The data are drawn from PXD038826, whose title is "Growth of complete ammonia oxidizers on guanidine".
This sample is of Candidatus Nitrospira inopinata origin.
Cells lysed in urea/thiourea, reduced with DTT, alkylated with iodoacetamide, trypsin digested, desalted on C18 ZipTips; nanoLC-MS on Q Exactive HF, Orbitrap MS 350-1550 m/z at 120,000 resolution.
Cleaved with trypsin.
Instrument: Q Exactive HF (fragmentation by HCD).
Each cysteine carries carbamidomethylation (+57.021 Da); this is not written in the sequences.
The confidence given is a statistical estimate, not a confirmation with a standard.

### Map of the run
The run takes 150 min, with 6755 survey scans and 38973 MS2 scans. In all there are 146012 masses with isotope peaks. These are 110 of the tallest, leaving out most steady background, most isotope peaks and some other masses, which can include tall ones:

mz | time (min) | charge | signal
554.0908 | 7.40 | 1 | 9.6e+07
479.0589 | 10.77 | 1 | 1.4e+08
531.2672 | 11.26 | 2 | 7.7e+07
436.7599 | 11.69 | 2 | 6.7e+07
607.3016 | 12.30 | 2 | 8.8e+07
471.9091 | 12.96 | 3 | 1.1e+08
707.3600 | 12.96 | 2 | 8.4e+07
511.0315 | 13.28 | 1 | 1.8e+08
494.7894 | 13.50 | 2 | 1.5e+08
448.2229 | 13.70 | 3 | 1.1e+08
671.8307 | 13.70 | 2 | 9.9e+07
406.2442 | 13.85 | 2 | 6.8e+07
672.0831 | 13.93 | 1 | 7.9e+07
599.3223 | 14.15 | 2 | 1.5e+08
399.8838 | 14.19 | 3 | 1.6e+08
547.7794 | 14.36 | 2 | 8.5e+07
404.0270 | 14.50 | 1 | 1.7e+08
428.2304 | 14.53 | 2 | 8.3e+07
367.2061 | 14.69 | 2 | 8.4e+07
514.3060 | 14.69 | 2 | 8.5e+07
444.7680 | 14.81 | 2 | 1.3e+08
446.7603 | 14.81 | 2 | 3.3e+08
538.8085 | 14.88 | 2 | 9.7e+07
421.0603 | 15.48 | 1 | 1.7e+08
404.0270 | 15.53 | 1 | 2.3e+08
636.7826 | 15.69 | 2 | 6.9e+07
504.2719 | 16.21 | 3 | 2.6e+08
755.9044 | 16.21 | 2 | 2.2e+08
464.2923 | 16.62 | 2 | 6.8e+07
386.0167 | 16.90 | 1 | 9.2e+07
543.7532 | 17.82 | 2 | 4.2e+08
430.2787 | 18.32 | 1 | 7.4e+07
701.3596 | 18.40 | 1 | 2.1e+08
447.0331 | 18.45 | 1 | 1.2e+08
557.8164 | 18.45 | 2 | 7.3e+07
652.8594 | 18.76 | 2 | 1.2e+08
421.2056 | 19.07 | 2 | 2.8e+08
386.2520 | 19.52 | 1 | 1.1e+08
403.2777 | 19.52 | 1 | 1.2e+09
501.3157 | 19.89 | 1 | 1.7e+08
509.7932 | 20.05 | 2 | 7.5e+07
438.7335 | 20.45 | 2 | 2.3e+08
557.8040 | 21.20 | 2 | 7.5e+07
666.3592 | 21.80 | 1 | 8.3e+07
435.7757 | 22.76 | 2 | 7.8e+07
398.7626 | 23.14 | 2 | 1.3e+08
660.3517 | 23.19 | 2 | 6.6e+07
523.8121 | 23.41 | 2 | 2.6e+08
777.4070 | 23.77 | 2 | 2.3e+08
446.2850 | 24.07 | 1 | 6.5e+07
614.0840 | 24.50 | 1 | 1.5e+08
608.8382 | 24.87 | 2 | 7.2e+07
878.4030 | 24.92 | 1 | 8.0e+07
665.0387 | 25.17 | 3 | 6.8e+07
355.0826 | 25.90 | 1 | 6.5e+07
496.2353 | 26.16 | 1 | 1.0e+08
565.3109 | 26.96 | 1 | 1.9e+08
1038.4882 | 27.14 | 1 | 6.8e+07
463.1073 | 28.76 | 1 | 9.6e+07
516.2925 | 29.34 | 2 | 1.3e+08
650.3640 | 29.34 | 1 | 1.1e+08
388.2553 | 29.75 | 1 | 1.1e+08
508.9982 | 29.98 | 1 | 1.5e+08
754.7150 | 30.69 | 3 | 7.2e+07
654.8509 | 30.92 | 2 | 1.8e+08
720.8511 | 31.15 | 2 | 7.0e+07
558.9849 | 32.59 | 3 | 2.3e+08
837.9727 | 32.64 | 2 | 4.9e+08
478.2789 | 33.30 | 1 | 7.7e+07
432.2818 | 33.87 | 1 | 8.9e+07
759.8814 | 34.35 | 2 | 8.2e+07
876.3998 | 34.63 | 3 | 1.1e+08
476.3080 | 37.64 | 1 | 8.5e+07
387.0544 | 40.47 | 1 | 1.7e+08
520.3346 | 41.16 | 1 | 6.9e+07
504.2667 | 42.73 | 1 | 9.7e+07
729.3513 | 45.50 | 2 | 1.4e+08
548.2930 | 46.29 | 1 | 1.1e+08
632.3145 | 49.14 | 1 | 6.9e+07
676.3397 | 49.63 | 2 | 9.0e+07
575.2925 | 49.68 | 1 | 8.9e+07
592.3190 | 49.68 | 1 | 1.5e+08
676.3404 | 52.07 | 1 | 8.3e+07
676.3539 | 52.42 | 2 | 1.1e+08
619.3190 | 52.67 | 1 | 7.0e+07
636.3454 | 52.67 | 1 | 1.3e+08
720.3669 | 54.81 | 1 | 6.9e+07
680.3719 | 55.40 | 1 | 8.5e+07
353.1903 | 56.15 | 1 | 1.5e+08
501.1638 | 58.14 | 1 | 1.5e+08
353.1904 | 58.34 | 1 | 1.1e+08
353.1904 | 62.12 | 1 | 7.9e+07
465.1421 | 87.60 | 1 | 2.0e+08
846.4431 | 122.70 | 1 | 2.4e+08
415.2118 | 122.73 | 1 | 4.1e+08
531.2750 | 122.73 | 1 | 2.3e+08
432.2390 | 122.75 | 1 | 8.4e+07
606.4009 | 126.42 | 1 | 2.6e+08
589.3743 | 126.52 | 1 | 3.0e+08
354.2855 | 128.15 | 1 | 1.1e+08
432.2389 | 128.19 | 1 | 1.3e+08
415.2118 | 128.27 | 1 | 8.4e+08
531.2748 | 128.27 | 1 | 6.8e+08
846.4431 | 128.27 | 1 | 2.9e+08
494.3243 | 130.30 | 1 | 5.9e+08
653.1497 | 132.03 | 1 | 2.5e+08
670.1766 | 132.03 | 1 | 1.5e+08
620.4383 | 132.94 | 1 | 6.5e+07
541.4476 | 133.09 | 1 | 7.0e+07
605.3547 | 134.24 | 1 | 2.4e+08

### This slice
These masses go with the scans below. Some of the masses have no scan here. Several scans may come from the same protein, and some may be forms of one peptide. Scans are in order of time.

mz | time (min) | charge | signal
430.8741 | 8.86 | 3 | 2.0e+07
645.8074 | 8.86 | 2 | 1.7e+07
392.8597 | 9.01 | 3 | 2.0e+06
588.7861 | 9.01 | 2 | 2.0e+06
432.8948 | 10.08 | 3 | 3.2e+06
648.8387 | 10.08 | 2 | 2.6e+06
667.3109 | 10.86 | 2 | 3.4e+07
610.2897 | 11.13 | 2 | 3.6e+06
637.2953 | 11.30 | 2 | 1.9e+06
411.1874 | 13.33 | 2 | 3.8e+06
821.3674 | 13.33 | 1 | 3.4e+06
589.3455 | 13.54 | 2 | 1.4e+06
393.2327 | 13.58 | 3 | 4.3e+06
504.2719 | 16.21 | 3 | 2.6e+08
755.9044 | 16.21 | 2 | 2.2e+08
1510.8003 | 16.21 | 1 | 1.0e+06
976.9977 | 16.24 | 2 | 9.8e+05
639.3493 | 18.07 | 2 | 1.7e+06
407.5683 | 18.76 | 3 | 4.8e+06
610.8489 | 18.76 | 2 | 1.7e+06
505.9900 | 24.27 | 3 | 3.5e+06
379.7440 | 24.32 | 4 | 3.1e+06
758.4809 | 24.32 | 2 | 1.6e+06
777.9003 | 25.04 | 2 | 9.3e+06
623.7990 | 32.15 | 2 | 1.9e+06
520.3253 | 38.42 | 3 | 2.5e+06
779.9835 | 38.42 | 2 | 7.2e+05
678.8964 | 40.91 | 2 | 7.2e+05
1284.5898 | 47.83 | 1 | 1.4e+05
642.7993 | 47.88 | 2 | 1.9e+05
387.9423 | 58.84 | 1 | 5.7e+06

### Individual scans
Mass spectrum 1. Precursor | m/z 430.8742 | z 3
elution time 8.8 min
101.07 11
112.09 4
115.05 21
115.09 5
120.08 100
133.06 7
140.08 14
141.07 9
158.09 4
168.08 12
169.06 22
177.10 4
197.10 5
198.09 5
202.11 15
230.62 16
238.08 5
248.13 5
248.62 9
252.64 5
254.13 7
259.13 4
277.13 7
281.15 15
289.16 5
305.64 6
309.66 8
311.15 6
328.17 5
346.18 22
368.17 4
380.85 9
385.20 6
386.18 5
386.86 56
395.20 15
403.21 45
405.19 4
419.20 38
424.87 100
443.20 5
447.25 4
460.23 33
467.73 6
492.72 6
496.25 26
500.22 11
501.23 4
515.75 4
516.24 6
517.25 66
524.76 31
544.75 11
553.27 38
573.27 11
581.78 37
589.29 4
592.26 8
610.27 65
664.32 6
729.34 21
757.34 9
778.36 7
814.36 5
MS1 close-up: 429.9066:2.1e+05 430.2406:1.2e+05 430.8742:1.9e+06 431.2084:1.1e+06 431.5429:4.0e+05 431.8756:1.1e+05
Suggested sequence: QGGGGRGGFGGGGRN
Confidence: near certain
Lower-ranked matches: none
Assignments:
* 133.06 = y1+ +N
* 289.16 = y2+ +R
* 346.18 = y3+ +G
* 403.21 = y4+ +G
* 202.11 = y4++
* 460.23 = y5+ +G
* 230.62 = y5++
* 517.25 = y6+ +G
* 259.13 = y6++
* 664.32 = y7+ +F
* 778.36 = y9+ +GG
* 467.73 = y10++ +R
* 496.25 = y11++ +G
* 524.76 = y12++ +G
* 553.27 = y13++ +G
* 581.78 = y14++ +G
* 115.05 = y1-H2O+
* 328.17 = y3-H2O+
* 385.20 = y4-H2O+
* 386.18 = y4-NH3+
* 443.20 = y5-NH3+
* 500.22 = y6-NH3+
* 516.24 = y12-NH3++
* 544.75 = y13-NH3++
* 573.27 = y14-NH3++
* 168.08 = b2-H2O+
* 169.06 = b2-NH3+
* 248.13 = b6-H2O++
* 248.62 = b6-NH3++
* 277.13 = b7-NH3++
* 610.27 = b8-NH3+
* 305.64 = b8-NH3++
* 757.34 = b9-NH3+
* 814.36 = b10-NH3+
* 492.72 = b13-H2O++
* 101.07 = a1+
* 158.09 = a2+
* 424.87 = parent-H2O+++
* 112.09 = imm(R-NH3)
* 120.08 = imm(F)

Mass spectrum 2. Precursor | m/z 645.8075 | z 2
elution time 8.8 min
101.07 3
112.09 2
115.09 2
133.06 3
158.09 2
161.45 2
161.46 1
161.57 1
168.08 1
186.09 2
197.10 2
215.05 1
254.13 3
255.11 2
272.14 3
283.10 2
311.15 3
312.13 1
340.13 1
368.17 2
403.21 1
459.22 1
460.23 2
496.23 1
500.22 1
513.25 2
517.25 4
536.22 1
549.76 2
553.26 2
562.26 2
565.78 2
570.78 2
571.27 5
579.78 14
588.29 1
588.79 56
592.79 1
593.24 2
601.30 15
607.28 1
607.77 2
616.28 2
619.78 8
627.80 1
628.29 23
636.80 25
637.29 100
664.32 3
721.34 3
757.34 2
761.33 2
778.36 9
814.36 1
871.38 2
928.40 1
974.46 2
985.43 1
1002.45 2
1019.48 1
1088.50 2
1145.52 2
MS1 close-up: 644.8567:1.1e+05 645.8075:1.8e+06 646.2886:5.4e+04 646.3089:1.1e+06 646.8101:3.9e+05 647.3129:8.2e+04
The same neutral mass as scan 1, at another charge and at about the same time. Recurring here: that scan's y1+, y4+, y5+, y6+, y7+ and y9+.
Suggested sequence: QGGGGRGGFGGGGRN
Confidence: near certain
Lower-ranked matches: none
Assignments:
* 133.06 = y1+ +N
* 403.21 = y4+ +GGR
* 460.23 = y5+ +G
* 517.25 = y6+ +G
* 664.32 = y7+ +F
* 721.34 = y8+ +G
* 778.36 = y9+ +G
* 186.09 = b2+ +QG
* 513.25 = b6+
* 1002.45 = b13+
* 579.78 = b14++ +R
* 272.14 = y2-NH3+
* 500.22 = y6-NH3+
* 761.33 = y9-NH3+
* 459.22 = y10-NH3++
* 974.46 = y11-NH3+
* 1088.50 = y13-NH3+
* 1145.52 = y14-NH3+
* 168.08 = b2-H2O+
* 283.10 = b4-NH3+
* 340.13 = b5-NH3+
* 496.23 = b6-NH3+
* 757.34 = b9-NH3+
* 814.36 = b10-NH3+
* 871.38 = b11-NH3+
* 928.40 = b12-NH3+
* 985.43 = b13-NH3+
* 570.78 = b14-H2O++
* 571.27 = b14-NH3++
* 101.07 = a1+
* 158.09 = a2+
* 636.80 = parent-H2O++
* 637.29 = parent-NH3++
* 112.09 = imm(R-NH3)

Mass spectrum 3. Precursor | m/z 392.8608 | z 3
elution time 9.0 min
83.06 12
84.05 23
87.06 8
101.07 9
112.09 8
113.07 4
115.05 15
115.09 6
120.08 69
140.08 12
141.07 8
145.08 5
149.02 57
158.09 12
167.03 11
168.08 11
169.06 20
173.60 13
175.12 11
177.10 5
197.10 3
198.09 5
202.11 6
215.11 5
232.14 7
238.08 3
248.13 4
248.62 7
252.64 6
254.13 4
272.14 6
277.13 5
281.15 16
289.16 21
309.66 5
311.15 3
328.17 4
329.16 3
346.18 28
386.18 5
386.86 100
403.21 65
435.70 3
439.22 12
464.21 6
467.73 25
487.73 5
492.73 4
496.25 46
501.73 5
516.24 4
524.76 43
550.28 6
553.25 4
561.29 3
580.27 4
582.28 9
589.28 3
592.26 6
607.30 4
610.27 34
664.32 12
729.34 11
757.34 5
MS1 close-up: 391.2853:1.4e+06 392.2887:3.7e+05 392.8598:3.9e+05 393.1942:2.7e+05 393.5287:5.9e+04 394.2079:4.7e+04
Against scan 2, the neutral mass is about 114.04 Da lighter. Moved by the same mass: that scan's y4+ to 289.16 (y3+ here), y5+ to 346.18 (y4+ here), y6+ to 403.21 (y5+ here), y7+ to 550.28 (y6+ here), y8+ to 607.30 (y7+ here).
Suggested sequence: QGGGGRGGFGGGGR
Confidence: near certain
Lower-ranked matches: none
Assignments:
* 175.12 = y1+ +R
* 232.14 = y2+ +G
* 289.16 = y3+ +G
* 145.08 = y3++
* 346.18 = y4+ +G
* 173.60 = y4++
* 403.21 = y5+ +G
* 202.11 = y5++
* 550.28 = y6+ +F
* 607.30 = y7+ +G
* 664.32 = y8+ +G
* 439.22 = y10++ +GR
* 467.73 = y11++ +G
* 496.25 = y12++ +G
* 524.76 = y13++ +G
* 501.73 = b13++
* 272.14 = y3-NH3+
* 328.17 = y4-H2O+
* 329.16 = y4-NH3+
* 386.18 = y5-NH3+
* 487.73 = y12-NH3++
* 516.24 = y13-NH3++
* 168.08 = b2-H2O+
* 169.06 = b2-NH3+
* 248.13 = b6-H2O++
* 248.62 = b6-NH3++
* 553.25 = b7-NH3+
* 277.13 = b7-NH3++
* 610.27 = b8-NH3+
* 757.34 = b9-NH3+
* 435.70 = b11-H2O++
* 464.21 = b12-H2O++
* 492.73 = b13-H2O++
* 101.07 = a1+
* 158.09 = a2+
* 215.11 = a3+
* 386.86 = parent-H2O+++
* 87.06 = int GG-CO
* 115.05 = int GG
* 84.05 = imm(Q-NH3)
* 112.09 = imm(R-NH3)
* 120.08 = imm(F)

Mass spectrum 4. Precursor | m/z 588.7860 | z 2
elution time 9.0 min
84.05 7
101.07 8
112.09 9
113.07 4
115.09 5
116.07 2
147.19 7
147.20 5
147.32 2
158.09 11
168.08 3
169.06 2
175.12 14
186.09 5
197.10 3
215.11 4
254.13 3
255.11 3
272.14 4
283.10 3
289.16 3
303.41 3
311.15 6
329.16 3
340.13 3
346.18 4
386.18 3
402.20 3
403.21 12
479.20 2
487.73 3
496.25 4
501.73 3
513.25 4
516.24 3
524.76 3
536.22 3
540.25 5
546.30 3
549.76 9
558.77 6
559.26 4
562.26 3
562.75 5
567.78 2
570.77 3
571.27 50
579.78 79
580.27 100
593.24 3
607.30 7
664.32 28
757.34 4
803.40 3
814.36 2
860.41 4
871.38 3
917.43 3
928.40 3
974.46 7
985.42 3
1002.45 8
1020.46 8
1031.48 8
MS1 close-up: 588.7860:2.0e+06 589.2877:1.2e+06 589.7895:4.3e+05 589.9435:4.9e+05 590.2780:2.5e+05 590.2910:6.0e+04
The same neutral mass as scan 3, at another charge and at about the same time. Shared peaks include that scan's y1+, y3+, y4+, y5+, y7+, y8+, y12++ and y13++.
Suggested sequence: QGGGGRGGFGGGGR
Confidence: near certain
Lower-ranked matches: none
Assignments:
* 175.12 = y1+ +R
* 289.16 = y3+ +GG
* 346.18 = y4+ +G
* 403.21 = y5+ +G
* 607.30 = y7+ +GF
* 664.32 = y8+ +G
* 496.25 = y12++
* 524.76 = y13++ +G
* 186.09 = b2+ +QG
* 513.25 = b6+
* 1002.45 = b13+
* 501.73 = b13++
* 272.14 = y3-NH3+
* 329.16 = y4-NH3+
* 386.18 = y5-NH3+
* 803.40 = y9-NH3+
* 402.20 = y9-NH3++
* 860.41 = y10-NH3+
* 917.43 = y11-NH3+
* 974.46 = y12-NH3+
* 487.73 = y12-NH3++
* 1031.48 = y13-NH3+
* 516.24 = y13-NH3++
* 168.08 = b2-H2O+
* 169.06 = b2-NH3+
* 283.10 = b4-NH3+
* 340.13 = b5-NH3+
* 757.34 = b9-NH3+
* 814.36 = b10-NH3+
* 871.38 = b11-NH3+
* 928.40 = b12-NH3+
* 985.42 = b13-NH3+
* 101.07 = a1+
* 158.09 = a2+
* 215.11 = a3+
* 579.78 = parent-H2O++
* 580.27 = parent-NH3++
* 84.05 = imm(Q-NH3)
* 112.09 = imm(R-NH3)

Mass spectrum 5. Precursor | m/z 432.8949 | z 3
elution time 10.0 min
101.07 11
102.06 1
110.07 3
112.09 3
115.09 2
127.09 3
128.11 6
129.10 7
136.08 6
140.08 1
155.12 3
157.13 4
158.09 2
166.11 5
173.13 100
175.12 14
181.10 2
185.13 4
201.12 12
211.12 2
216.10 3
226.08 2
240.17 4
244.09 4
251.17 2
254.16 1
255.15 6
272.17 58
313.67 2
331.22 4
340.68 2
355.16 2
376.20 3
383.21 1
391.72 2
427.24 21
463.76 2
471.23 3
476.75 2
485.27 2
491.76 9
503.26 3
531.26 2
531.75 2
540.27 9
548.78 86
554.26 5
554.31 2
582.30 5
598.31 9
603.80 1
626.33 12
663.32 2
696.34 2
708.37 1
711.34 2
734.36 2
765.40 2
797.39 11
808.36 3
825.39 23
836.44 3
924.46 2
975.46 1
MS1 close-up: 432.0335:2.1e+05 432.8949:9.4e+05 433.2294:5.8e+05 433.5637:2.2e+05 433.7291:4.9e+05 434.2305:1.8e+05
Suggested sequence: TVNEARPQEPR
Confidence: near certain
Lower-ranked matches: none
Assignments:
* 175.12 = y1+ +R
* 272.17 = y2+ +P
* 626.33 = y5+ +PQE
* 313.67 = y5++
* 391.72 = y6++ +R
* 427.24 = y7++ +A
* 491.76 = y8++ +E
* 548.78 = y9++ +N
* 598.31 = y10++ +V
* 201.12 = b2+ +TV
* 158.09 = y1-NH3+
* 254.16 = y2-H2O+
* 255.15 = y2-NH3+
* 383.21 = y3-H2O+
* 765.40 = y6-NH3+
* 836.44 = y7-NH3+
* 540.27 = y9-NH3++
* 173.13 = a2+
* 216.10 = int NE-CO
* 226.08 = int NE-H2O
* 244.09 = int NE
* 355.16 = int PQE
* 471.23 = int NEAR
* 101.07 = imm(Q)
* 102.06 = imm(E)
* 112.09 = imm(R-NH3)

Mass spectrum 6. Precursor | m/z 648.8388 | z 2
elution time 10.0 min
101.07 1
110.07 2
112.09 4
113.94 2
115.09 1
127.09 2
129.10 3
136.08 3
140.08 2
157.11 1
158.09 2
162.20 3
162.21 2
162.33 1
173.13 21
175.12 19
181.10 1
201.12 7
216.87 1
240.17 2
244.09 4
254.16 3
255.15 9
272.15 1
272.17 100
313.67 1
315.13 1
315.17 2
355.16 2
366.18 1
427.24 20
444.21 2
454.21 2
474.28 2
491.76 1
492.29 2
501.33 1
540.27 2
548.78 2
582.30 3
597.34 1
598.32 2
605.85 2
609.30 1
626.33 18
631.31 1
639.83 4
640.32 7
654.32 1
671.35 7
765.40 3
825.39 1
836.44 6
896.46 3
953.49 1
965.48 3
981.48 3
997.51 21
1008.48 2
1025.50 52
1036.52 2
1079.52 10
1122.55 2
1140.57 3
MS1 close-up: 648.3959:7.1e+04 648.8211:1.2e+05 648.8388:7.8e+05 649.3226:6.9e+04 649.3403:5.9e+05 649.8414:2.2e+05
The same neutral mass as scan 5, at another charge and at about the same time. Recurring here: that scan's y1+, y2+, y5+, y5++, y7++, y8++, y9++ and y10++.
Suggested sequence: TVNEARPQEPR
Confidence: near certain
Lower-ranked matches: none
Assignments:
* 175.12 = y1+ +R
* 272.17 = y2+ +P
* 626.33 = y5+ +PQE
* 313.67 = y5++
* 427.24 = y7++ +AR
* 491.76 = y8++ +E
* 548.78 = y9++ +N
* 598.32 = y10++ +V
* 201.12 = b2+ +TV
* 315.17 = b3+ +N
* 444.21 = b4+ +E
* 671.35 = b6+ +AR
* 896.46 = b8+ +PQ
* 1025.50 = b9+ +E
* 157.11 = y1-H2O+
* 158.09 = y1-NH3+
* 254.16 = y2-H2O+
* 255.15 = y2-NH3+
* 609.30 = y5-NH3+
* 765.40 = y6-NH3+
* 836.44 = y7-NH3+
* 965.48 = y8-NH3+
* 1079.52 = y9-NH3+
* 540.27 = y9-NH3++
* 654.32 = b6-NH3+
* 1008.48 = b9-NH3+
* 173.13 = a2+
* 997.51 = a9+
* 639.83 = parent-H2O++
* 640.32 = parent-NH3++
* 244.09 = int NE
* 315.13 = int NEA
* 355.16 = int PQE
* 101.07 = imm(Q)
* 112.09 = imm(R-NH3)

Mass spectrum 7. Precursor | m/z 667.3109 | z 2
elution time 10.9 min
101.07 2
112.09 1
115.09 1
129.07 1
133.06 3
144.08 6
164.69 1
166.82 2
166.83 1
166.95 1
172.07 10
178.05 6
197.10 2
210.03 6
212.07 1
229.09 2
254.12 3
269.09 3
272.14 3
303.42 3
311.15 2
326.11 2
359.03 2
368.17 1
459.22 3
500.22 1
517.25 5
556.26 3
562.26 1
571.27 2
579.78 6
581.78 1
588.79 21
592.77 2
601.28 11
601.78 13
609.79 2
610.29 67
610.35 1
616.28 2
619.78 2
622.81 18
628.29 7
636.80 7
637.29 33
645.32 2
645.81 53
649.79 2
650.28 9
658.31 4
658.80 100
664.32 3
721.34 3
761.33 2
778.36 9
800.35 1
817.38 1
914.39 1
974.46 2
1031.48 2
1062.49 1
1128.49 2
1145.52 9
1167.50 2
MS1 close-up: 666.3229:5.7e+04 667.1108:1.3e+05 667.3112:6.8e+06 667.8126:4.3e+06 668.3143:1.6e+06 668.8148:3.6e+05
Compared with scan 1, the neutral mass is about 43.01 Da heavier. The peaks in common include scan 1's y1+, y6+, y7+, y9+ and y14++.
Suggested sequence: (+43.01)-QGGGGRGGFGGGGRN
Confidence: likely
Lower-ranked matches: none
Assignments:
* 133.06 = y1+ +N
* 517.25 = y6+
* 664.32 = y7+ +F
* 721.34 = y8+ +G
* 778.36 = y9+ +G
* 581.78 = y14++
* 172.07 = b1+ +(+43.01)-Q
* 229.09 = b2+ +G
* 556.26 = b6+
* 817.38 = b9+ +GGF
* 601.28 = b14++
* 272.14 = y2-NH3+
* 500.22 = y6-NH3+
* 761.33 = y9-NH3+
* 459.22 = y10-NH3++
* 974.46 = y11-NH3+
* 1031.48 = y12-NH3+
* 1145.52 = y14-NH3+
* 212.07 = b2-NH3+
* 269.09 = b3-NH3+
* 326.11 = b4-NH3+
* 800.35 = b9-NH3+
* 914.39 = b11-NH3+
* 592.77 = b14-NH3++
* 144.08 = a1+
* 658.31 = parent-H2O++
* 658.80 = parent-NH3++
* 101.07 = imm(Q)
* 112.09 = imm(R-NH3)

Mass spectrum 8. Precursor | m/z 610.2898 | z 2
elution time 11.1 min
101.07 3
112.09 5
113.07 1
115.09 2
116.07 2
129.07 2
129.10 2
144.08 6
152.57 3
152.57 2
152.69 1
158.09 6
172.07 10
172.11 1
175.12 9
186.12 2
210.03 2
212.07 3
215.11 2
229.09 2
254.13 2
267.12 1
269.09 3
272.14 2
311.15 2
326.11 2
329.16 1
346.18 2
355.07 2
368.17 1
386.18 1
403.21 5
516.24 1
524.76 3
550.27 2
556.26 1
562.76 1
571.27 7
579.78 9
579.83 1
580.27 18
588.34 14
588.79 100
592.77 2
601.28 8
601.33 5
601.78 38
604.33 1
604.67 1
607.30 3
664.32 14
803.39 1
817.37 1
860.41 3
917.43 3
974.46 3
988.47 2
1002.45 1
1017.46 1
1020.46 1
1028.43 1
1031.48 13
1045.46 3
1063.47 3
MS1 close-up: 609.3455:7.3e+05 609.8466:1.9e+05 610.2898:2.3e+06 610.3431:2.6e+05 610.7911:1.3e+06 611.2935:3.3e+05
Relative to scan 3, the neutral mass is about 43.00 Da heavier. Shared peaks include scan 3's y1+, y4+, y5+, y6+, y7+, y8+ and y13++.
Suggested sequence: (+43.01)-QGGGGRGGFGGGGR
Confidence: very likely
Lower-ranked matches: none
Assignments:
* 175.12 = y1+ +R
* 346.18 = y4+ +GGG
* 403.21 = y5+ +G
* 550.27 = y6+ +F
* 607.30 = y7+ +G
* 664.32 = y8+ +G
* 524.76 = y13++
* 172.07 = b1+ +(+43.01)-Q
* 229.09 = b2+ +G
* 556.26 = b6+
* 817.37 = b9+ +GGF
* 1045.46 = b13+
* 158.09 = y1-NH3+
* 215.11 = y2-NH3+
* 272.14 = y3-NH3+
* 329.16 = y4-NH3+
* 386.18 = y5-NH3+
* 803.39 = y9-NH3+
* 860.41 = y10-NH3+
* 917.43 = y11-NH3+
* 974.46 = y12-NH3+
* 1031.48 = y13-NH3+
* 516.24 = y13-NH3++
* 212.07 = b2-NH3+
* 269.09 = b3-NH3+
* 326.11 = b4-NH3+
* 1028.43 = b13-NH3+
* 144.08 = a1+
* 1017.46 = a13+
* 601.28 = parent-H2O++
* 601.78 = parent-NH3++
* 101.07 = imm(Q)
* 112.09 = imm(R-NH3)

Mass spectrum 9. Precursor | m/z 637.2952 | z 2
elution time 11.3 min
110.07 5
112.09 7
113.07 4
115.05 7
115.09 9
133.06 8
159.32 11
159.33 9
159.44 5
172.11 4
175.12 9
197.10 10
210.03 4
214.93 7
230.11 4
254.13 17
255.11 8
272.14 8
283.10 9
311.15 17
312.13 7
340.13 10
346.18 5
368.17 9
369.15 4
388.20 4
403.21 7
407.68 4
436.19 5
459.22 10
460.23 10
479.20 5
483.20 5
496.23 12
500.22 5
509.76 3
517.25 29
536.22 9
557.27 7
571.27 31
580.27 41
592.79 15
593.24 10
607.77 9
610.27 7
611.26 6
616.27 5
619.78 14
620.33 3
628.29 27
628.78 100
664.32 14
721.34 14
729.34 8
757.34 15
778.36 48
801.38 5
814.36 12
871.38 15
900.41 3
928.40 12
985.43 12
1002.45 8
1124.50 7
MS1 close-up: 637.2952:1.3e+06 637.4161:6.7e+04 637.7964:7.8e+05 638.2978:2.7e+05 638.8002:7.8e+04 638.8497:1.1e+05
Against scan 2, the neutral mass is about 17.02 Da lighter. The peaks in common include that scan's y1+, y4+, y5+, y6+, y7+, y8+ and y9+. Moved by the same mass, divided by the ion's charge: that scan's b6+ to 496.23, b13+ to 985.43, b14++ to 571.27.
Suggested sequence: (-17.03)-QGGGGRGGFGGGGRN
Confidence: near certain
Lower-ranked matches: none
Assignments:
* 133.06 = y1+ +N
* 346.18 = y3+ +GR
* 403.21 = y4+ +G
* 460.23 = y5+ +G
* 517.25 = y6+ +G
* 664.32 = y7+ +F
* 721.34 = y8+ +G
* 778.36 = y9+ +G
* 283.10 = b4+
* 340.13 = b5+ +G
* 496.23 = b6+ +R
* 610.27 = b8+ +GG
* 757.34 = b9+ +F
* 814.36 = b10+ +G
* 407.68 = b10++
* 871.38 = b11+ +G
* 436.19 = b11++
* 928.40 = b12+ +G
* 985.43 = b13+ +G
* 571.27 = b14++ +R
* 115.05 = y1-H2O+
* 272.14 = y2-NH3+
* 500.22 = y6-NH3+
* 459.22 = y10-NH3++
* 536.22 = b7-NH3+
* 593.24 = b8-NH3+
* 1124.50 = b14-NH3+
* 255.11 = a4+
* 312.13 = a5+
* 729.34 = a9+
* 900.41 = a12+
* 628.29 = parent-H2O++
* 628.78 = parent-NH3++
* 112.09 = imm(R-NH3)

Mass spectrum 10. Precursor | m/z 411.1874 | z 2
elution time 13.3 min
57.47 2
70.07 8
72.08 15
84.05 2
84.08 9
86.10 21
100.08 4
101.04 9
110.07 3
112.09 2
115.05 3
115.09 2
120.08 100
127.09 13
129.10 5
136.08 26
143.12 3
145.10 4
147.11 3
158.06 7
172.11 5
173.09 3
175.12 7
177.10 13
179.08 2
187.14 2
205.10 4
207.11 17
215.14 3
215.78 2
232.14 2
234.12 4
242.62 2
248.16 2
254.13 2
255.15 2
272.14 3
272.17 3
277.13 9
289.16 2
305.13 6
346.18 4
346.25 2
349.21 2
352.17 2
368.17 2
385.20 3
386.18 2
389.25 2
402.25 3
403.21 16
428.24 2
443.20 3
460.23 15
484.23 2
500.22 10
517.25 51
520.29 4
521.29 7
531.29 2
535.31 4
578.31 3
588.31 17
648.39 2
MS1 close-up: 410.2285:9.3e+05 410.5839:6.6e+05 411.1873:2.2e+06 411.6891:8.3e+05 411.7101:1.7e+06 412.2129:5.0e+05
Compared with scan 2, the neutral mass is about 469.24 Da lighter. Recurring here: that scan's y4+, y5+ and y6+.
Suggested sequence: (+43.01)-GGFGGGGRN
Confidence: very likely
Lower-ranked matches: none
Assignments:
* 289.16 = y2+ +RN
* 346.18 = y3+ +G
* 403.21 = y4+ +G
* 460.23 = y5+ +G
* 517.25 = y6+ +G
* 101.04 = b1+ +(+43.01)-G
* 158.06 = b2+ +G
* 305.13 = b3+ +F
* 115.05 = y1-H2O+
* 272.14 = y2-NH3+
* 385.20 = y4-H2O+
* 386.18 = y4-NH3+
* 443.20 = y5-NH3+
* 500.22 = y6-NH3+
* 277.13 = a3+
* 177.10 = int GF-CO
* 205.10 = int GF
* 112.09 = imm(R-NH3)
* 120.08 = imm(F)

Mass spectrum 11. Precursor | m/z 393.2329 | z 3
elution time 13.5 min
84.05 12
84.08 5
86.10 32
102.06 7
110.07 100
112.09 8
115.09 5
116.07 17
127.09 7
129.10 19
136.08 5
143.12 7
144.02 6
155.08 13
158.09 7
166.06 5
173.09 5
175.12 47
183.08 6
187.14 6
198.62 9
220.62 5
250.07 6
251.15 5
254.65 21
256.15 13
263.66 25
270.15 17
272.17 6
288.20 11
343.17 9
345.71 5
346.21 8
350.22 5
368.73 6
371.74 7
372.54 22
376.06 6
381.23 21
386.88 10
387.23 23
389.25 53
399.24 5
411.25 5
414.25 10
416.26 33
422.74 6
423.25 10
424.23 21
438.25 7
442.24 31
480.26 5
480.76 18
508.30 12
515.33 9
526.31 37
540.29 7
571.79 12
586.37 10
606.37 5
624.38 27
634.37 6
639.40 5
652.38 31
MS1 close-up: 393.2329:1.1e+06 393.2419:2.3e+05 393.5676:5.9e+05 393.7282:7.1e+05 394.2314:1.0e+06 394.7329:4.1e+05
Suggested sequence: EGRVPLHTLR
Confidence: near certain
Lower-ranked matches: none
Assignments:
* 175.12 = y1+ +R
* 288.20 = y2+ +L
* 389.25 = y3+ +T
* 526.31 = y4+ +H
* 263.66 = y4++
* 639.40 = y5+ +L
* 368.73 = y6++ +P
* 350.22 = y9+++ +GRV
* 343.17 = b3+ +EGR
* 442.24 = b4+ +V
* 270.15 = b5++ +P
* 652.38 = b6+ +L
* 158.09 = y1-NH3+
* 508.30 = y4-H2O+
* 254.65 = y4-H2O++
* 424.23 = b4-H2O+
* 634.37 = b6-H2O+
* 102.06 = a1+
* 414.25 = a4+
* 624.38 = a6+
* 387.23 = parent-H2O+++
* 251.15 = int LH
* 84.05 = imm(E-H2O)
* 86.10 = imm(L/I)
* 110.07 = imm(H)
* 112.09 = imm(R-NH3)

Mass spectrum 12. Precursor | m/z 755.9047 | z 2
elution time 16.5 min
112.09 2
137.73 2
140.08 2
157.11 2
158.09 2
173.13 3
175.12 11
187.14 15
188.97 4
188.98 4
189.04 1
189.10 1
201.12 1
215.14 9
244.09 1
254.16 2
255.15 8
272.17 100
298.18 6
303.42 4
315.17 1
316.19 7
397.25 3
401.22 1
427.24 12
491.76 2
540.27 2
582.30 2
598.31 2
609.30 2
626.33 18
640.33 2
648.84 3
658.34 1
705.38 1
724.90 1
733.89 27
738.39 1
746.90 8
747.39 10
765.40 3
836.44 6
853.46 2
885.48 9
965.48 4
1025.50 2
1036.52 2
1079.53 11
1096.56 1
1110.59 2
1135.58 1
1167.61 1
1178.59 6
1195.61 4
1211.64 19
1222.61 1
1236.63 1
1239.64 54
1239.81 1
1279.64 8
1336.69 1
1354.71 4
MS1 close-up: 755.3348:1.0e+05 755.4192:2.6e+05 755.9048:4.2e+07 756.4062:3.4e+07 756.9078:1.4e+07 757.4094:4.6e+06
Compared with scan 6, this peptide measures about 214.13 Da heavier. Recurring here: scan 6's y1+, y2+, y5+, y7++, y8++ and y10++. Moved by the same mass: scan 6's b4+ to 658.34 (b6+ here), b6+ to 885.48 (b8+ here), b8+ to 1110.59 (b10+ here), b9+ to 1239.64 (b11+ here).
Suggested sequence: TLTVNEARPQEPR
Confidence: near certain
Lower-ranked matches: none
Assignments:
* 175.12 = y1+ +R
* 272.17 = y2+ +P
* 401.22 = y3+ +E
* 626.33 = y5+ +PQ
* 853.46 = y7+ +AR
* 427.24 = y7++
* 491.76 = y8++ +E
* 1096.56 = y9+ +N
* 1195.61 = y10+ +V
* 598.31 = y10++
* 648.84 = y11++ +T
* 705.38 = y12++ +L
* 215.14 = b2+ +TL
* 316.19 = b3+ +T
* 658.34 = b6+ +VNE
* 885.48 = b8+ +AR
* 1110.59 = b10+ +PQ
* 1239.64 = b11+ +E
* 1336.69 = b12+ +P
* 157.11 = y1-H2O+
* 158.09 = y1-NH3+
* 254.16 = y2-H2O+
* 255.15 = y2-NH3+
* 609.30 = y5-NH3+
* 765.40 = y6-NH3+
* 836.44 = y7-NH3+
* 965.48 = y8-NH3+
* 1079.53 = y9-NH3+
* 540.27 = y9-NH3++
* 1178.59 = y10-NH3+
* 1279.64 = y11-NH3+
* 298.18 = b3-H2O+
* 397.25 = b4-H2O+
* 640.33 = b6-H2O+
* 1222.61 = b11-NH3+
* 187.14 = a2+
* 1211.64 = a11+
* 746.90 = parent-H2O++
* 747.39 = parent-NH3++
* 173.13 = int TV-CO
* 201.12 = int TV
* 244.09 = int NE
* 315.17 = int TVN
* 112.09 = imm(R-NH3)

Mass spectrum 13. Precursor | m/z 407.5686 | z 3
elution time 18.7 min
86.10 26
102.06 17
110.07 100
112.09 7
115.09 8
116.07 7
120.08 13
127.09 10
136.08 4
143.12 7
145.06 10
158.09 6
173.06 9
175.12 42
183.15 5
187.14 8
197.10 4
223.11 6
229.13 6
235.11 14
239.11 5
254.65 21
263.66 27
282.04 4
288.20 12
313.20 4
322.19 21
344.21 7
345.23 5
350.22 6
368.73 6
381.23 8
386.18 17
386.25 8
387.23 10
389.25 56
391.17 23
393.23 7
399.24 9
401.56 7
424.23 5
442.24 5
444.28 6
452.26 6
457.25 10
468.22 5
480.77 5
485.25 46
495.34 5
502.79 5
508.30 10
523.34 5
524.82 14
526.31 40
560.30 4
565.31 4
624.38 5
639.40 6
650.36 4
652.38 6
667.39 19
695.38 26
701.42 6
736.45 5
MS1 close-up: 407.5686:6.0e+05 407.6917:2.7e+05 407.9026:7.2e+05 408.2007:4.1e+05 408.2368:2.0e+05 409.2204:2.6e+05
Compared with scan 11, this peptide measures about 43.01 Da heavier. Shared peaks include that scan's y1+, y2+, y3+, y4+, y4++, y5+, y6++ and y9+++. Shifted by that mass: that scan's b3+ to 386.18, b4+ to 485.25, b6+ to 695.38.
Suggested sequence: (+43.01)-EGRVPLHTLR
Confidence: very likely
Lower-ranked matches: none
Assignments:
* 175.12 = y1+ +R
* 288.20 = y2+ +L
* 389.25 = y3+ +T
* 526.31 = y4+ +H
* 263.66 = y4++
* 639.40 = y5+ +L
* 736.45 = y6+ +P
* 368.73 = y6++
* 524.82 = y9++ +GRV
* 350.22 = y9+++
* 173.06 = b1+ +(+43.01)-E
* 386.18 = b3+ +GR
* 485.25 = b4+ +V
* 695.38 = b6+ +PL
* 158.09 = y1-NH3+
* 508.30 = y4-H2O+
* 254.65 = y4-H2O++
* 468.22 = b4-NH3+
* 145.06 = a1+
* 457.25 = a4+
* 667.39 = a6+
* 401.56 = parent-H2O+++
* 239.11 = int HT
* 313.20 = int GRV
* 86.10 = imm(L/I)
* 102.06 = imm(E)
* 110.07 = imm(H)
* 112.09 = imm(R-NH3)

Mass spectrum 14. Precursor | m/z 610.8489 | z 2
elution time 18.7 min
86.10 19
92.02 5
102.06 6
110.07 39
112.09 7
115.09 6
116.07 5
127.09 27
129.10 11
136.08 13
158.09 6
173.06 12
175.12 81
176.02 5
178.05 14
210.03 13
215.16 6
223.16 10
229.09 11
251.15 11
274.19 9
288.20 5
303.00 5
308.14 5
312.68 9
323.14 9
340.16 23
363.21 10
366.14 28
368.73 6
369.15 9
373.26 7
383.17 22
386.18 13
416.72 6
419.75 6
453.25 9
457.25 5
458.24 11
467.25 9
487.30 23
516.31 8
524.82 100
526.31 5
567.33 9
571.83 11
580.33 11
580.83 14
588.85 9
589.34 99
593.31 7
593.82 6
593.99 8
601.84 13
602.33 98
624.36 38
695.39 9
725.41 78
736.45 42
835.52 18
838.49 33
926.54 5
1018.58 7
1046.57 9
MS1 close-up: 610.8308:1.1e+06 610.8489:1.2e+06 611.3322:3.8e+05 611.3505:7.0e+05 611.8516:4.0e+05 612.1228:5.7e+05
Same neutral mass as scan 13, in a different charge state and at about the same time. Shared peaks include that scan's b3+, b6+, y1+, y2+, y4+, y6+, y6++ and y9++.
Suggested sequence: (+43.01)-EGRVPLHTLR
Confidence: toss-up
Lower-ranked matches: none
Assignments:
* 175.12 = y1+ +R
* 288.20 = y2+ +L
* 526.31 = y4+ +HT
* 736.45 = y6+ +PL
* 368.73 = y6++
* 835.52 = y7+ +V
* 524.82 = y9++ +GR
* 173.06 = b1+ +(+43.01)-E
* 386.18 = b3+ +GR
* 695.39 = b6+ +VPL
* 416.72 = b7++ +H
* 467.25 = b8++ +T
* 1046.57 = b9+ +L
* 158.09 = y1-NH3+
* 516.31 = y9-NH3++
* 369.15 = b3-NH3+
* 458.24 = b8-H2O++
* 1018.58 = a9+
* 601.84 = parent-H2O++
* 602.33 = parent-NH3++
* 223.16 = int LH-CO
* 251.15 = int LH
* 86.10 = imm(L/I)
* 102.06 = imm(E)
* 110.07 = imm(H)
* 112.09 = imm(R-NH3)

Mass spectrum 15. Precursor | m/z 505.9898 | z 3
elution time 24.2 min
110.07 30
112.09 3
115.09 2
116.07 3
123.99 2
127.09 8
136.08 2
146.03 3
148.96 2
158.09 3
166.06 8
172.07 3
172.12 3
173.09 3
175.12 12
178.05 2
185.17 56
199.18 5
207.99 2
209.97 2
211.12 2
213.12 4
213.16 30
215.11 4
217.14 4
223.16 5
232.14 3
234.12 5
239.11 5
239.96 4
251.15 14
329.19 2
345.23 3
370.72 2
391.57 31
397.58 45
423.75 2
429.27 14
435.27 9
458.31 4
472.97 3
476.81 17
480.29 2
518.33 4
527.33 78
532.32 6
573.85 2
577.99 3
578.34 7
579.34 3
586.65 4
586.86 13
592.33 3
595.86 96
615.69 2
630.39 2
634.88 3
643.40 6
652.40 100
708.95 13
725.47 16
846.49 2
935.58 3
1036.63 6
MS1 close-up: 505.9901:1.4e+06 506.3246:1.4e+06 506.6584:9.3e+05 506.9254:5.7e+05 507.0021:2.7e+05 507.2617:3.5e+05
Suggested sequence: VIIHTARPGIIIGR
Confidence: near certain
Lower-ranked matches: none
Assignments:
* 175.12 = y1+ +R
* 232.14 = y2+ +G
* 345.23 = y3+ +I
* 458.31 = y4+ +I
* 725.47 = y7+ +PGI
* 476.81 = y9++ +AR
* 527.33 = y10++ +T
* 595.86 = y11++ +H
* 397.58 = y11+++
* 652.40 = y12++ +I
* 435.27 = y12+++
* 708.95 = y13++ +I
* 472.97 = y13+++
* 213.16 = b2+ +VI
* 158.09 = y1-NH3+
* 215.11 = y2-NH3+
* 935.58 = y9-NH3+
* 1036.63 = y10-NH3+
* 518.33 = y10-H2O++
* 586.86 = y11-H2O++
* 643.40 = y12-H2O++
* 185.17 = a2+
* 173.09 = int TA
* 211.12 = int HT-CO
* 223.16 = int IH-CO
* 239.11 = int HT
* 251.15 = int IH
* 329.19 = int TAR
* 110.07 = imm(H)
* 112.09 = imm(R-NH3)

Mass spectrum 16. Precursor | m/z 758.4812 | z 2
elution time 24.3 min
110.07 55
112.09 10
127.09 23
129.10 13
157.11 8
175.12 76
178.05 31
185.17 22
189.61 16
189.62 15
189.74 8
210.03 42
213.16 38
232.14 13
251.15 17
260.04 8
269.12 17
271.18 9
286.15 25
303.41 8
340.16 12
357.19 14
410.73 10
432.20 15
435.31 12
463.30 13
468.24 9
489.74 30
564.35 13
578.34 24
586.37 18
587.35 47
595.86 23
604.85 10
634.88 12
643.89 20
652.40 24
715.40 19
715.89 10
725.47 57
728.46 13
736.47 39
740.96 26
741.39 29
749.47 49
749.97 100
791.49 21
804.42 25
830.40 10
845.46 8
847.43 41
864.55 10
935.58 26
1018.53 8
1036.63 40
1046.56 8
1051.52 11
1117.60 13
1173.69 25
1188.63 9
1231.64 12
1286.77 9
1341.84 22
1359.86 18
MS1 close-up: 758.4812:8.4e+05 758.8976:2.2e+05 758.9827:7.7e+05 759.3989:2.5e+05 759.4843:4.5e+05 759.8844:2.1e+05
The same neutral mass as scan 15, in a different charge state and at about the same time. Shared peaks include that scan's b2+, y1+, y2+, y7+, y11++ and y12++.
Suggested sequence: VIIHTARPGIIIGR
Confidence: near certain
Lower-ranked matches: none
Assignments:
* 175.12 = y1+ +R
* 232.14 = y2+ +G
* 725.47 = y7+
* 595.86 = y11++
* 652.40 = y12++ +I
* 213.16 = b2+ +VI
* 463.30 = b4+ +IH
* 564.35 = b5+ +T
* 791.49 = b7+ +AR
* 586.37 = b11++
* 1341.84 = b13+ +IG
* 157.11 = y1-H2O+
* 864.55 = y8-NH3+
* 935.58 = y9-NH3+
* 1036.63 = y10-NH3+
* 1173.69 = y11-NH3+
* 587.35 = y11-NH3++
* 1286.77 = y12-NH3+
* 643.89 = y12-NH3++
* 185.17 = a2+
* 435.31 = a4+
* 749.47 = parent-H2O++
* 749.97 = parent-NH3++
* 251.15 = int IH
* 110.07 = imm(H)
* 112.09 = imm(R-NH3)

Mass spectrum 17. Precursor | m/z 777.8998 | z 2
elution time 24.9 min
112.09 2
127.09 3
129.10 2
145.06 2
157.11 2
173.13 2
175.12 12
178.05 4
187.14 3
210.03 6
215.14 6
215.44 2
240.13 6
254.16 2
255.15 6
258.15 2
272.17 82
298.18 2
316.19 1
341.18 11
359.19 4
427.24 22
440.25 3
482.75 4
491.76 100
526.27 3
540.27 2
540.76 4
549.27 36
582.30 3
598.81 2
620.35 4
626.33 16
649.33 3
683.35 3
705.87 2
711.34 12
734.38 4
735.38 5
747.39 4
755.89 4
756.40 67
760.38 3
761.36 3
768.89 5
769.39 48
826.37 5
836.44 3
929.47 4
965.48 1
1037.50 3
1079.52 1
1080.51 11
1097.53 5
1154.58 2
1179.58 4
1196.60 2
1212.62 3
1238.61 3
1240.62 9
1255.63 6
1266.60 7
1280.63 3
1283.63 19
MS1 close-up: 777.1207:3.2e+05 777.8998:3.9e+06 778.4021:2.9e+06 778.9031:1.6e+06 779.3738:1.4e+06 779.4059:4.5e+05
Suggested sequence: no peptide assigned

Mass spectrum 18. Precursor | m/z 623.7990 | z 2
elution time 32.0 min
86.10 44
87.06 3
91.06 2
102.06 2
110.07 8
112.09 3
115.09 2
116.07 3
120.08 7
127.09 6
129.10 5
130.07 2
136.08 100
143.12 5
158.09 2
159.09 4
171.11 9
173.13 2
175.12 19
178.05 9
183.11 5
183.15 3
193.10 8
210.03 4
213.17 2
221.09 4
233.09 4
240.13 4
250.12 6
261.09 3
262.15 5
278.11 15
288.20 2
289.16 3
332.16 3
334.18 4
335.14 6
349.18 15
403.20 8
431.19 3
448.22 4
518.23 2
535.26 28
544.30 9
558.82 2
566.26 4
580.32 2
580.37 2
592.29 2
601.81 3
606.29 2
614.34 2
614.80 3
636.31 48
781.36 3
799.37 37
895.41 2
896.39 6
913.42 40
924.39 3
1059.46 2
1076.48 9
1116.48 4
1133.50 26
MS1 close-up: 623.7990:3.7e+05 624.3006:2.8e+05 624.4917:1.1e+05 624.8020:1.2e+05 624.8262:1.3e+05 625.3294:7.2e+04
Suggested sequence: LGYNYTWSSR
Confidence: near certain
Lower-ranked matches: none
Assignments:
* 175.12 = y1+ +R
* 262.15 = y2+ +S
* 349.18 = y3+ +S
* 535.26 = y4+ +W
* 636.31 = y5+ +T
* 799.37 = y6+ +Y
* 913.42 = y7+ +N
* 1076.48 = y8+ +Y
* 1133.50 = y9+ +G
* 171.11 = b2+ +LG
* 334.18 = b3+ +Y
* 448.22 = b4+ +N
* 158.09 = y1-NH3+
* 332.16 = y3-NH3+
* 518.23 = y4-NH3+
* 781.36 = y6-H2O+
* 895.41 = y7-H2O+
* 896.39 = y7-NH3+
* 1059.46 = y8-NH3+
* 1116.48 = y9-NH3+
* 431.19 = b4-NH3+
* 143.12 = a2+
* 193.10 = int GY-CO
* 221.09 = int GY
* 250.12 = int YN-CO
* 278.11 = int YN
* 335.14 = int GYN
* 86.10 = imm(L/I)
* 87.06 = imm(N)
* 112.09 = imm(R-NH3)
* 136.08 = imm(Y)
* 159.09 = imm(W)

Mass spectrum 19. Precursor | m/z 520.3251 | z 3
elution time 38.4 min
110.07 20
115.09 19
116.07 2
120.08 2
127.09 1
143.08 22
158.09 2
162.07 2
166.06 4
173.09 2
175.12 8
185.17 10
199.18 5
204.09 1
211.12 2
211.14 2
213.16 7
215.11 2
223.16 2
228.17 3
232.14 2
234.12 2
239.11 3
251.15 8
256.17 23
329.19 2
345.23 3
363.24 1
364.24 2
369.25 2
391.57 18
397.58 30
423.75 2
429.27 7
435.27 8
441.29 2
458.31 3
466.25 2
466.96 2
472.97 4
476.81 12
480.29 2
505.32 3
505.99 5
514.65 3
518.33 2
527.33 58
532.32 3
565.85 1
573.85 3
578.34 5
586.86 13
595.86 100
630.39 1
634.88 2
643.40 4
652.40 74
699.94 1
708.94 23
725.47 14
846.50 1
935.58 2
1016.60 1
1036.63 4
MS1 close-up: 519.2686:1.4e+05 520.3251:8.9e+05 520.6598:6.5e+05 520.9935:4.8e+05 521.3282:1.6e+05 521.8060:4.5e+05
Compared with scan 16, the neutral mass is about 43.01 Da heavier. The peaks in common include scan 16's y1+, y2+, y7+, y11++ and y12++. Moved by the same mass: scan 16's b2+ to 256.17.
Suggested sequence: (+43.01)-VIIHTARPGIIIGR
Confidence: very likely
Lower-ranked matches: none
Assignments:
* 175.12 = y1+ +R
* 232.14 = y2+ +G
* 345.23 = y3+ +I
* 458.31 = y4+ +I
* 725.47 = y7+ +PGI
* 363.24 = y7++
* 441.29 = y8++ +R
* 476.81 = y9++ +A
* 527.33 = y10++ +T
* 595.86 = y11++ +H
* 397.58 = y11+++
* 652.40 = y12++ +I
* 435.27 = y12+++
* 708.94 = y13++ +I
* 472.97 = y13+++
* 143.08 = b1+ +(+43.01)-V
* 256.17 = b2+ +I
* 369.25 = b3+ +I
* 158.09 = y1-NH3+
* 215.11 = y2-NH3+
* 935.58 = y9-NH3+
* 1036.63 = y10-NH3+
* 518.33 = y10-H2O++
* 586.86 = y11-H2O++
* 643.40 = y12-H2O++
* 699.94 = y13-H2O++
* 115.09 = a1+
* 228.17 = a2+
* 514.65 = parent-NH3+++
* 173.09 = int TA
* 211.12 = int HT-CO
* 223.16 = int IH-CO
* 239.11 = int HT
* 251.15 = int IH
* 329.19 = int TAR
* 364.24 = int IIH
* 466.25 = int HTAR
* 110.07 = imm(H)

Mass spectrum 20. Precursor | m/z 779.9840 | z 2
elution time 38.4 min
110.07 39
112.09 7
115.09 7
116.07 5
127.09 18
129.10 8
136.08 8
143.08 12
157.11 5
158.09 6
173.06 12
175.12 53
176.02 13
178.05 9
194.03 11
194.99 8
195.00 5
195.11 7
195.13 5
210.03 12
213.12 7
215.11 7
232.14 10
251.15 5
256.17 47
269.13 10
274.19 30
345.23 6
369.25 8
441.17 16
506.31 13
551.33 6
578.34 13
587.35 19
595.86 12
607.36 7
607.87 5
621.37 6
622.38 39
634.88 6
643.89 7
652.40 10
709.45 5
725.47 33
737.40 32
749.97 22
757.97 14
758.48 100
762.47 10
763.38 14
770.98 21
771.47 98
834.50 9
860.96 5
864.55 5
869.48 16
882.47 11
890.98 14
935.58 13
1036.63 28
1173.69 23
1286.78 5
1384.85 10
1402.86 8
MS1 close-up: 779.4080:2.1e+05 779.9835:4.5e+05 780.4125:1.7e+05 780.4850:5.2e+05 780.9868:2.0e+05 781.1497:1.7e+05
Same neutral mass as scan 19, in a different charge state and at about the same time. The peaks in common include scan 19's b2+, b3+, y1+, y2+, y3+, y7+, y11++ and y12++.
Suggested sequence: (+43.01)-VIIHTARPGIIIGR
Confidence: very likely
Lower-ranked matches: none
Assignments:
* 175.12 = y1+ +R
* 232.14 = y2+ +G
* 345.23 = y3+ +I
* 725.47 = y7+
* 595.86 = y11++
* 652.40 = y12++ +I
* 143.08 = b1+ +(+43.01)-V
* 256.17 = b2+ +I
* 369.25 = b3+ +I
* 506.31 = b4+ +H
* 607.36 = b5+ +T
* 834.50 = b7+ +AR
* 551.33 = b10++ +PGI
* 607.87 = b11++ +I
* 1384.85 = b13+ +IG
* 157.11 = y1-H2O+
* 158.09 = y1-NH3+
* 215.11 = y2-NH3+
* 864.55 = y8-NH3+
* 935.58 = y9-NH3+
* 1036.63 = y10-NH3+
* 1173.69 = y11-NH3+
* 587.35 = y11-NH3++
* 1286.78 = y12-NH3+
* 643.89 = y12-NH3++
* 115.09 = a1+
* 770.98 = parent-H2O++
* 771.47 = parent-NH3++
* 251.15 = int IH
* 110.07 = imm(H)
* 112.09 = imm(R-NH3)

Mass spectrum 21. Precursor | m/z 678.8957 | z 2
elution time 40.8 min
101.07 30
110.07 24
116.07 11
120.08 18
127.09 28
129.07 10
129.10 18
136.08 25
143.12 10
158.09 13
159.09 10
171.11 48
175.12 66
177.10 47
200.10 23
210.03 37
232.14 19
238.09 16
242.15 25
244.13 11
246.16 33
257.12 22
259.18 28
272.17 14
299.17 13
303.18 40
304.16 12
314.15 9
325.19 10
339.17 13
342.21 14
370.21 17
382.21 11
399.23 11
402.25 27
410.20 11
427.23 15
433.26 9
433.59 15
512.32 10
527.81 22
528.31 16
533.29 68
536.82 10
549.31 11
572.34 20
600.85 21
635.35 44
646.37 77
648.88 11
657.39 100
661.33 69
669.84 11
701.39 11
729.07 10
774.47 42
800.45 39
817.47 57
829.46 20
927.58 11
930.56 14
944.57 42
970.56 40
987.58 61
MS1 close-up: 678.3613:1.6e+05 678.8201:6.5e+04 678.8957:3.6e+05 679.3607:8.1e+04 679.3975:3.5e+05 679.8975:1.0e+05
Suggested sequence: LGAQGIK(+43.01)IMVAGR
Confidence: very likely
Lower-ranked matches: none
Assignments:
* 175.12 = y1+ +R
* 232.14 = y2+ +G
* 303.18 = y3+ +A
* 402.25 = y4+ +V
* 533.29 = y5+ +M
* 646.37 = y6+ +I
* 817.47 = y7+ +K(+43.01)
* 930.56 = y8+ +I
* 987.58 = y9+ +G
* 171.11 = b2+ +LG
* 242.15 = b3+ +A
* 370.21 = b4+ +Q
* 427.23 = b5+ +G
* 158.09 = y1-NH3+
* 800.45 = y7-NH3+
* 970.56 = y9-NH3+
* 410.20 = b5-NH3+
* 143.12 = a2+
* 342.21 = a4+
* 399.23 = a5+
* 129.07 = int GA
* 200.10 = int AQ
* 257.12 = int GAQ
* 299.17 = int QGI
* 314.15 = int GAQG
* 101.07 = imm(Q)

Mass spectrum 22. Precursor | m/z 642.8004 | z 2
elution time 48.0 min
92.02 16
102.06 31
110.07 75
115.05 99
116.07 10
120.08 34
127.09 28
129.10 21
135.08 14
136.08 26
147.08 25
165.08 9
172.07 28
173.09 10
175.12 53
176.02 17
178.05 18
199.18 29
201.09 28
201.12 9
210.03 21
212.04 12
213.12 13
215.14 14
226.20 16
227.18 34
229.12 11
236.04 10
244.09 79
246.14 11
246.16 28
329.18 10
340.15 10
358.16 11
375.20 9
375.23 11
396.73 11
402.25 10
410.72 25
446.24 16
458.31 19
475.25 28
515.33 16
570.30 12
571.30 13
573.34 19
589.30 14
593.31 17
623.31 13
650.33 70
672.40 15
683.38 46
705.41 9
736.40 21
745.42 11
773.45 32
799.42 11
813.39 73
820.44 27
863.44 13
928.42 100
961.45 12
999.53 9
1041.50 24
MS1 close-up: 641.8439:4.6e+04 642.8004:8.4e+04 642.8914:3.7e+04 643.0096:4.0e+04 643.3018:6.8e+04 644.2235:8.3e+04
Suggested sequence: (+43.01)-AEIDYGFAEAR
Confidence: very likely
Lower-ranked matches: none
Assignments:
* 175.12 = y1+ +R
* 246.16 = y2+ +A
* 375.20 = y3+ +E
* 446.24 = y4+ +A
* 593.31 = y5+ +F
* 650.33 = y6+ +G
* 813.39 = y7+ +Y
* 928.42 = y8+ +D
* 1041.50 = y9+ +I
* 115.05 = b1+ +(+43.01)-A
* 244.09 = b2+ +E
* 329.18 = a3+
* 173.09 = int AE-CO
* 201.09 = int AE
* 201.12 = int ID-CO
* 229.12 = int ID
* 340.15 = int EID-H2O
* 358.16 = int EID
* 102.06 = imm(E)
* 120.08 = imm(F)
* 136.08 = imm(Y)

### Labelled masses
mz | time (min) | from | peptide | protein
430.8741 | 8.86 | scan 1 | QGGGGRGGFGGGGRN | rbpA
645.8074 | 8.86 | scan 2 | QGGGGRGGFGGGGRN | rbpA
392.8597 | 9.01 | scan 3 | QGGGGRGGFGGGGR | rbpA
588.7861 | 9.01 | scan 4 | QGGGGRGGFGGGGR | rbpA
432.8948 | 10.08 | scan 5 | TVNEARPQEPR | rbpA
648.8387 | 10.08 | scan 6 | TVNEARPQEPR | rbpA
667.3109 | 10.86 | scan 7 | (+43.01)-QGGGGRGGFGGGGRN (uncertain) | rbpA, if the peptide is right
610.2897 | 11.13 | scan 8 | (+43.01)-QGGGGRGGFGGGGR | rbpA
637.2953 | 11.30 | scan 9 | (-17.03)-QGGGGRGGFGGGGRN | rbpA
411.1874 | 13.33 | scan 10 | (+43.01)-GGFGGGGRN | rbpA
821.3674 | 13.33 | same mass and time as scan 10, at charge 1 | (+43.01)-GGFGGGGRN | rbpA
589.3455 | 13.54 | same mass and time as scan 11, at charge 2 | EGRVPLHTLR | rpsC
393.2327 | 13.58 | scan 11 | EGRVPLHTLR | rpsC
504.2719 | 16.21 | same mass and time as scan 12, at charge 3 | TLTVNEARPQEPR | rbpA
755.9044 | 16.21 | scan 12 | TLTVNEARPQEPR | rbpA
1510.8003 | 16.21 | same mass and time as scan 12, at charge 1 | TLTVNEARPQEPR | rbpA
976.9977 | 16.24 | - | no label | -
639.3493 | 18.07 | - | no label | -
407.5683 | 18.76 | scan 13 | (+43.01)-EGRVPLHTLR | rpsC
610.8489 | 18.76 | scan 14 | (+43.01)-EGRVPLHTLR (uncertain) | rpsC, if the peptide is right
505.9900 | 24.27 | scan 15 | VIIHTARPGIIIGR | rpsC
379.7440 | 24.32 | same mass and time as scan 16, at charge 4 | VIIHTARPGIIIGR | rpsC
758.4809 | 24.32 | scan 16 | VIIHTARPGIIIGR | rpsC
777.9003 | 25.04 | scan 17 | no label | -
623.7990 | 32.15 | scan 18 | LGYNYTWSSR | rpsC
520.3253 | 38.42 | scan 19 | (+43.01)-VIIHTARPGIIIGR | rpsC
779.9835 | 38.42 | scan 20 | (+43.01)-VIIHTARPGIIIGR | rpsC
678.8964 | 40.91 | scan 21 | LGAQGIK(+43.01)IMVAGR | rpsC
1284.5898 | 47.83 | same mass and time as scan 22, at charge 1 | (+43.01)-AEIDYGFAEAR | rpsC
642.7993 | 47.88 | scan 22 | (+43.01)-AEIDYGFAEAR | rpsC
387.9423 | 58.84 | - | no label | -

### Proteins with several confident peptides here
- Scans 1, 2, 3, 4, 5, 6, 8, 9, 10 and 12: 5 peptides of Putative RNA-binding protein RbpA (rbpA, A0A0S4KYE4, Candidatus Nitrospira). These scans cover residues 73-100 of its 100 residues. Scan 7 may belong here too.
- Scans 11, 13, 15, 16, 18, 19, 20, 21 and 22: 5 peptides of Small ribosomal subunit protein uS3 (rpsC, A0A0S4KW28, Candidatus Nitrospira). These scans cover residues 12-21, 65-78, 143-155 and 169-189 of its 223 residues. Scan 14 may belong here too.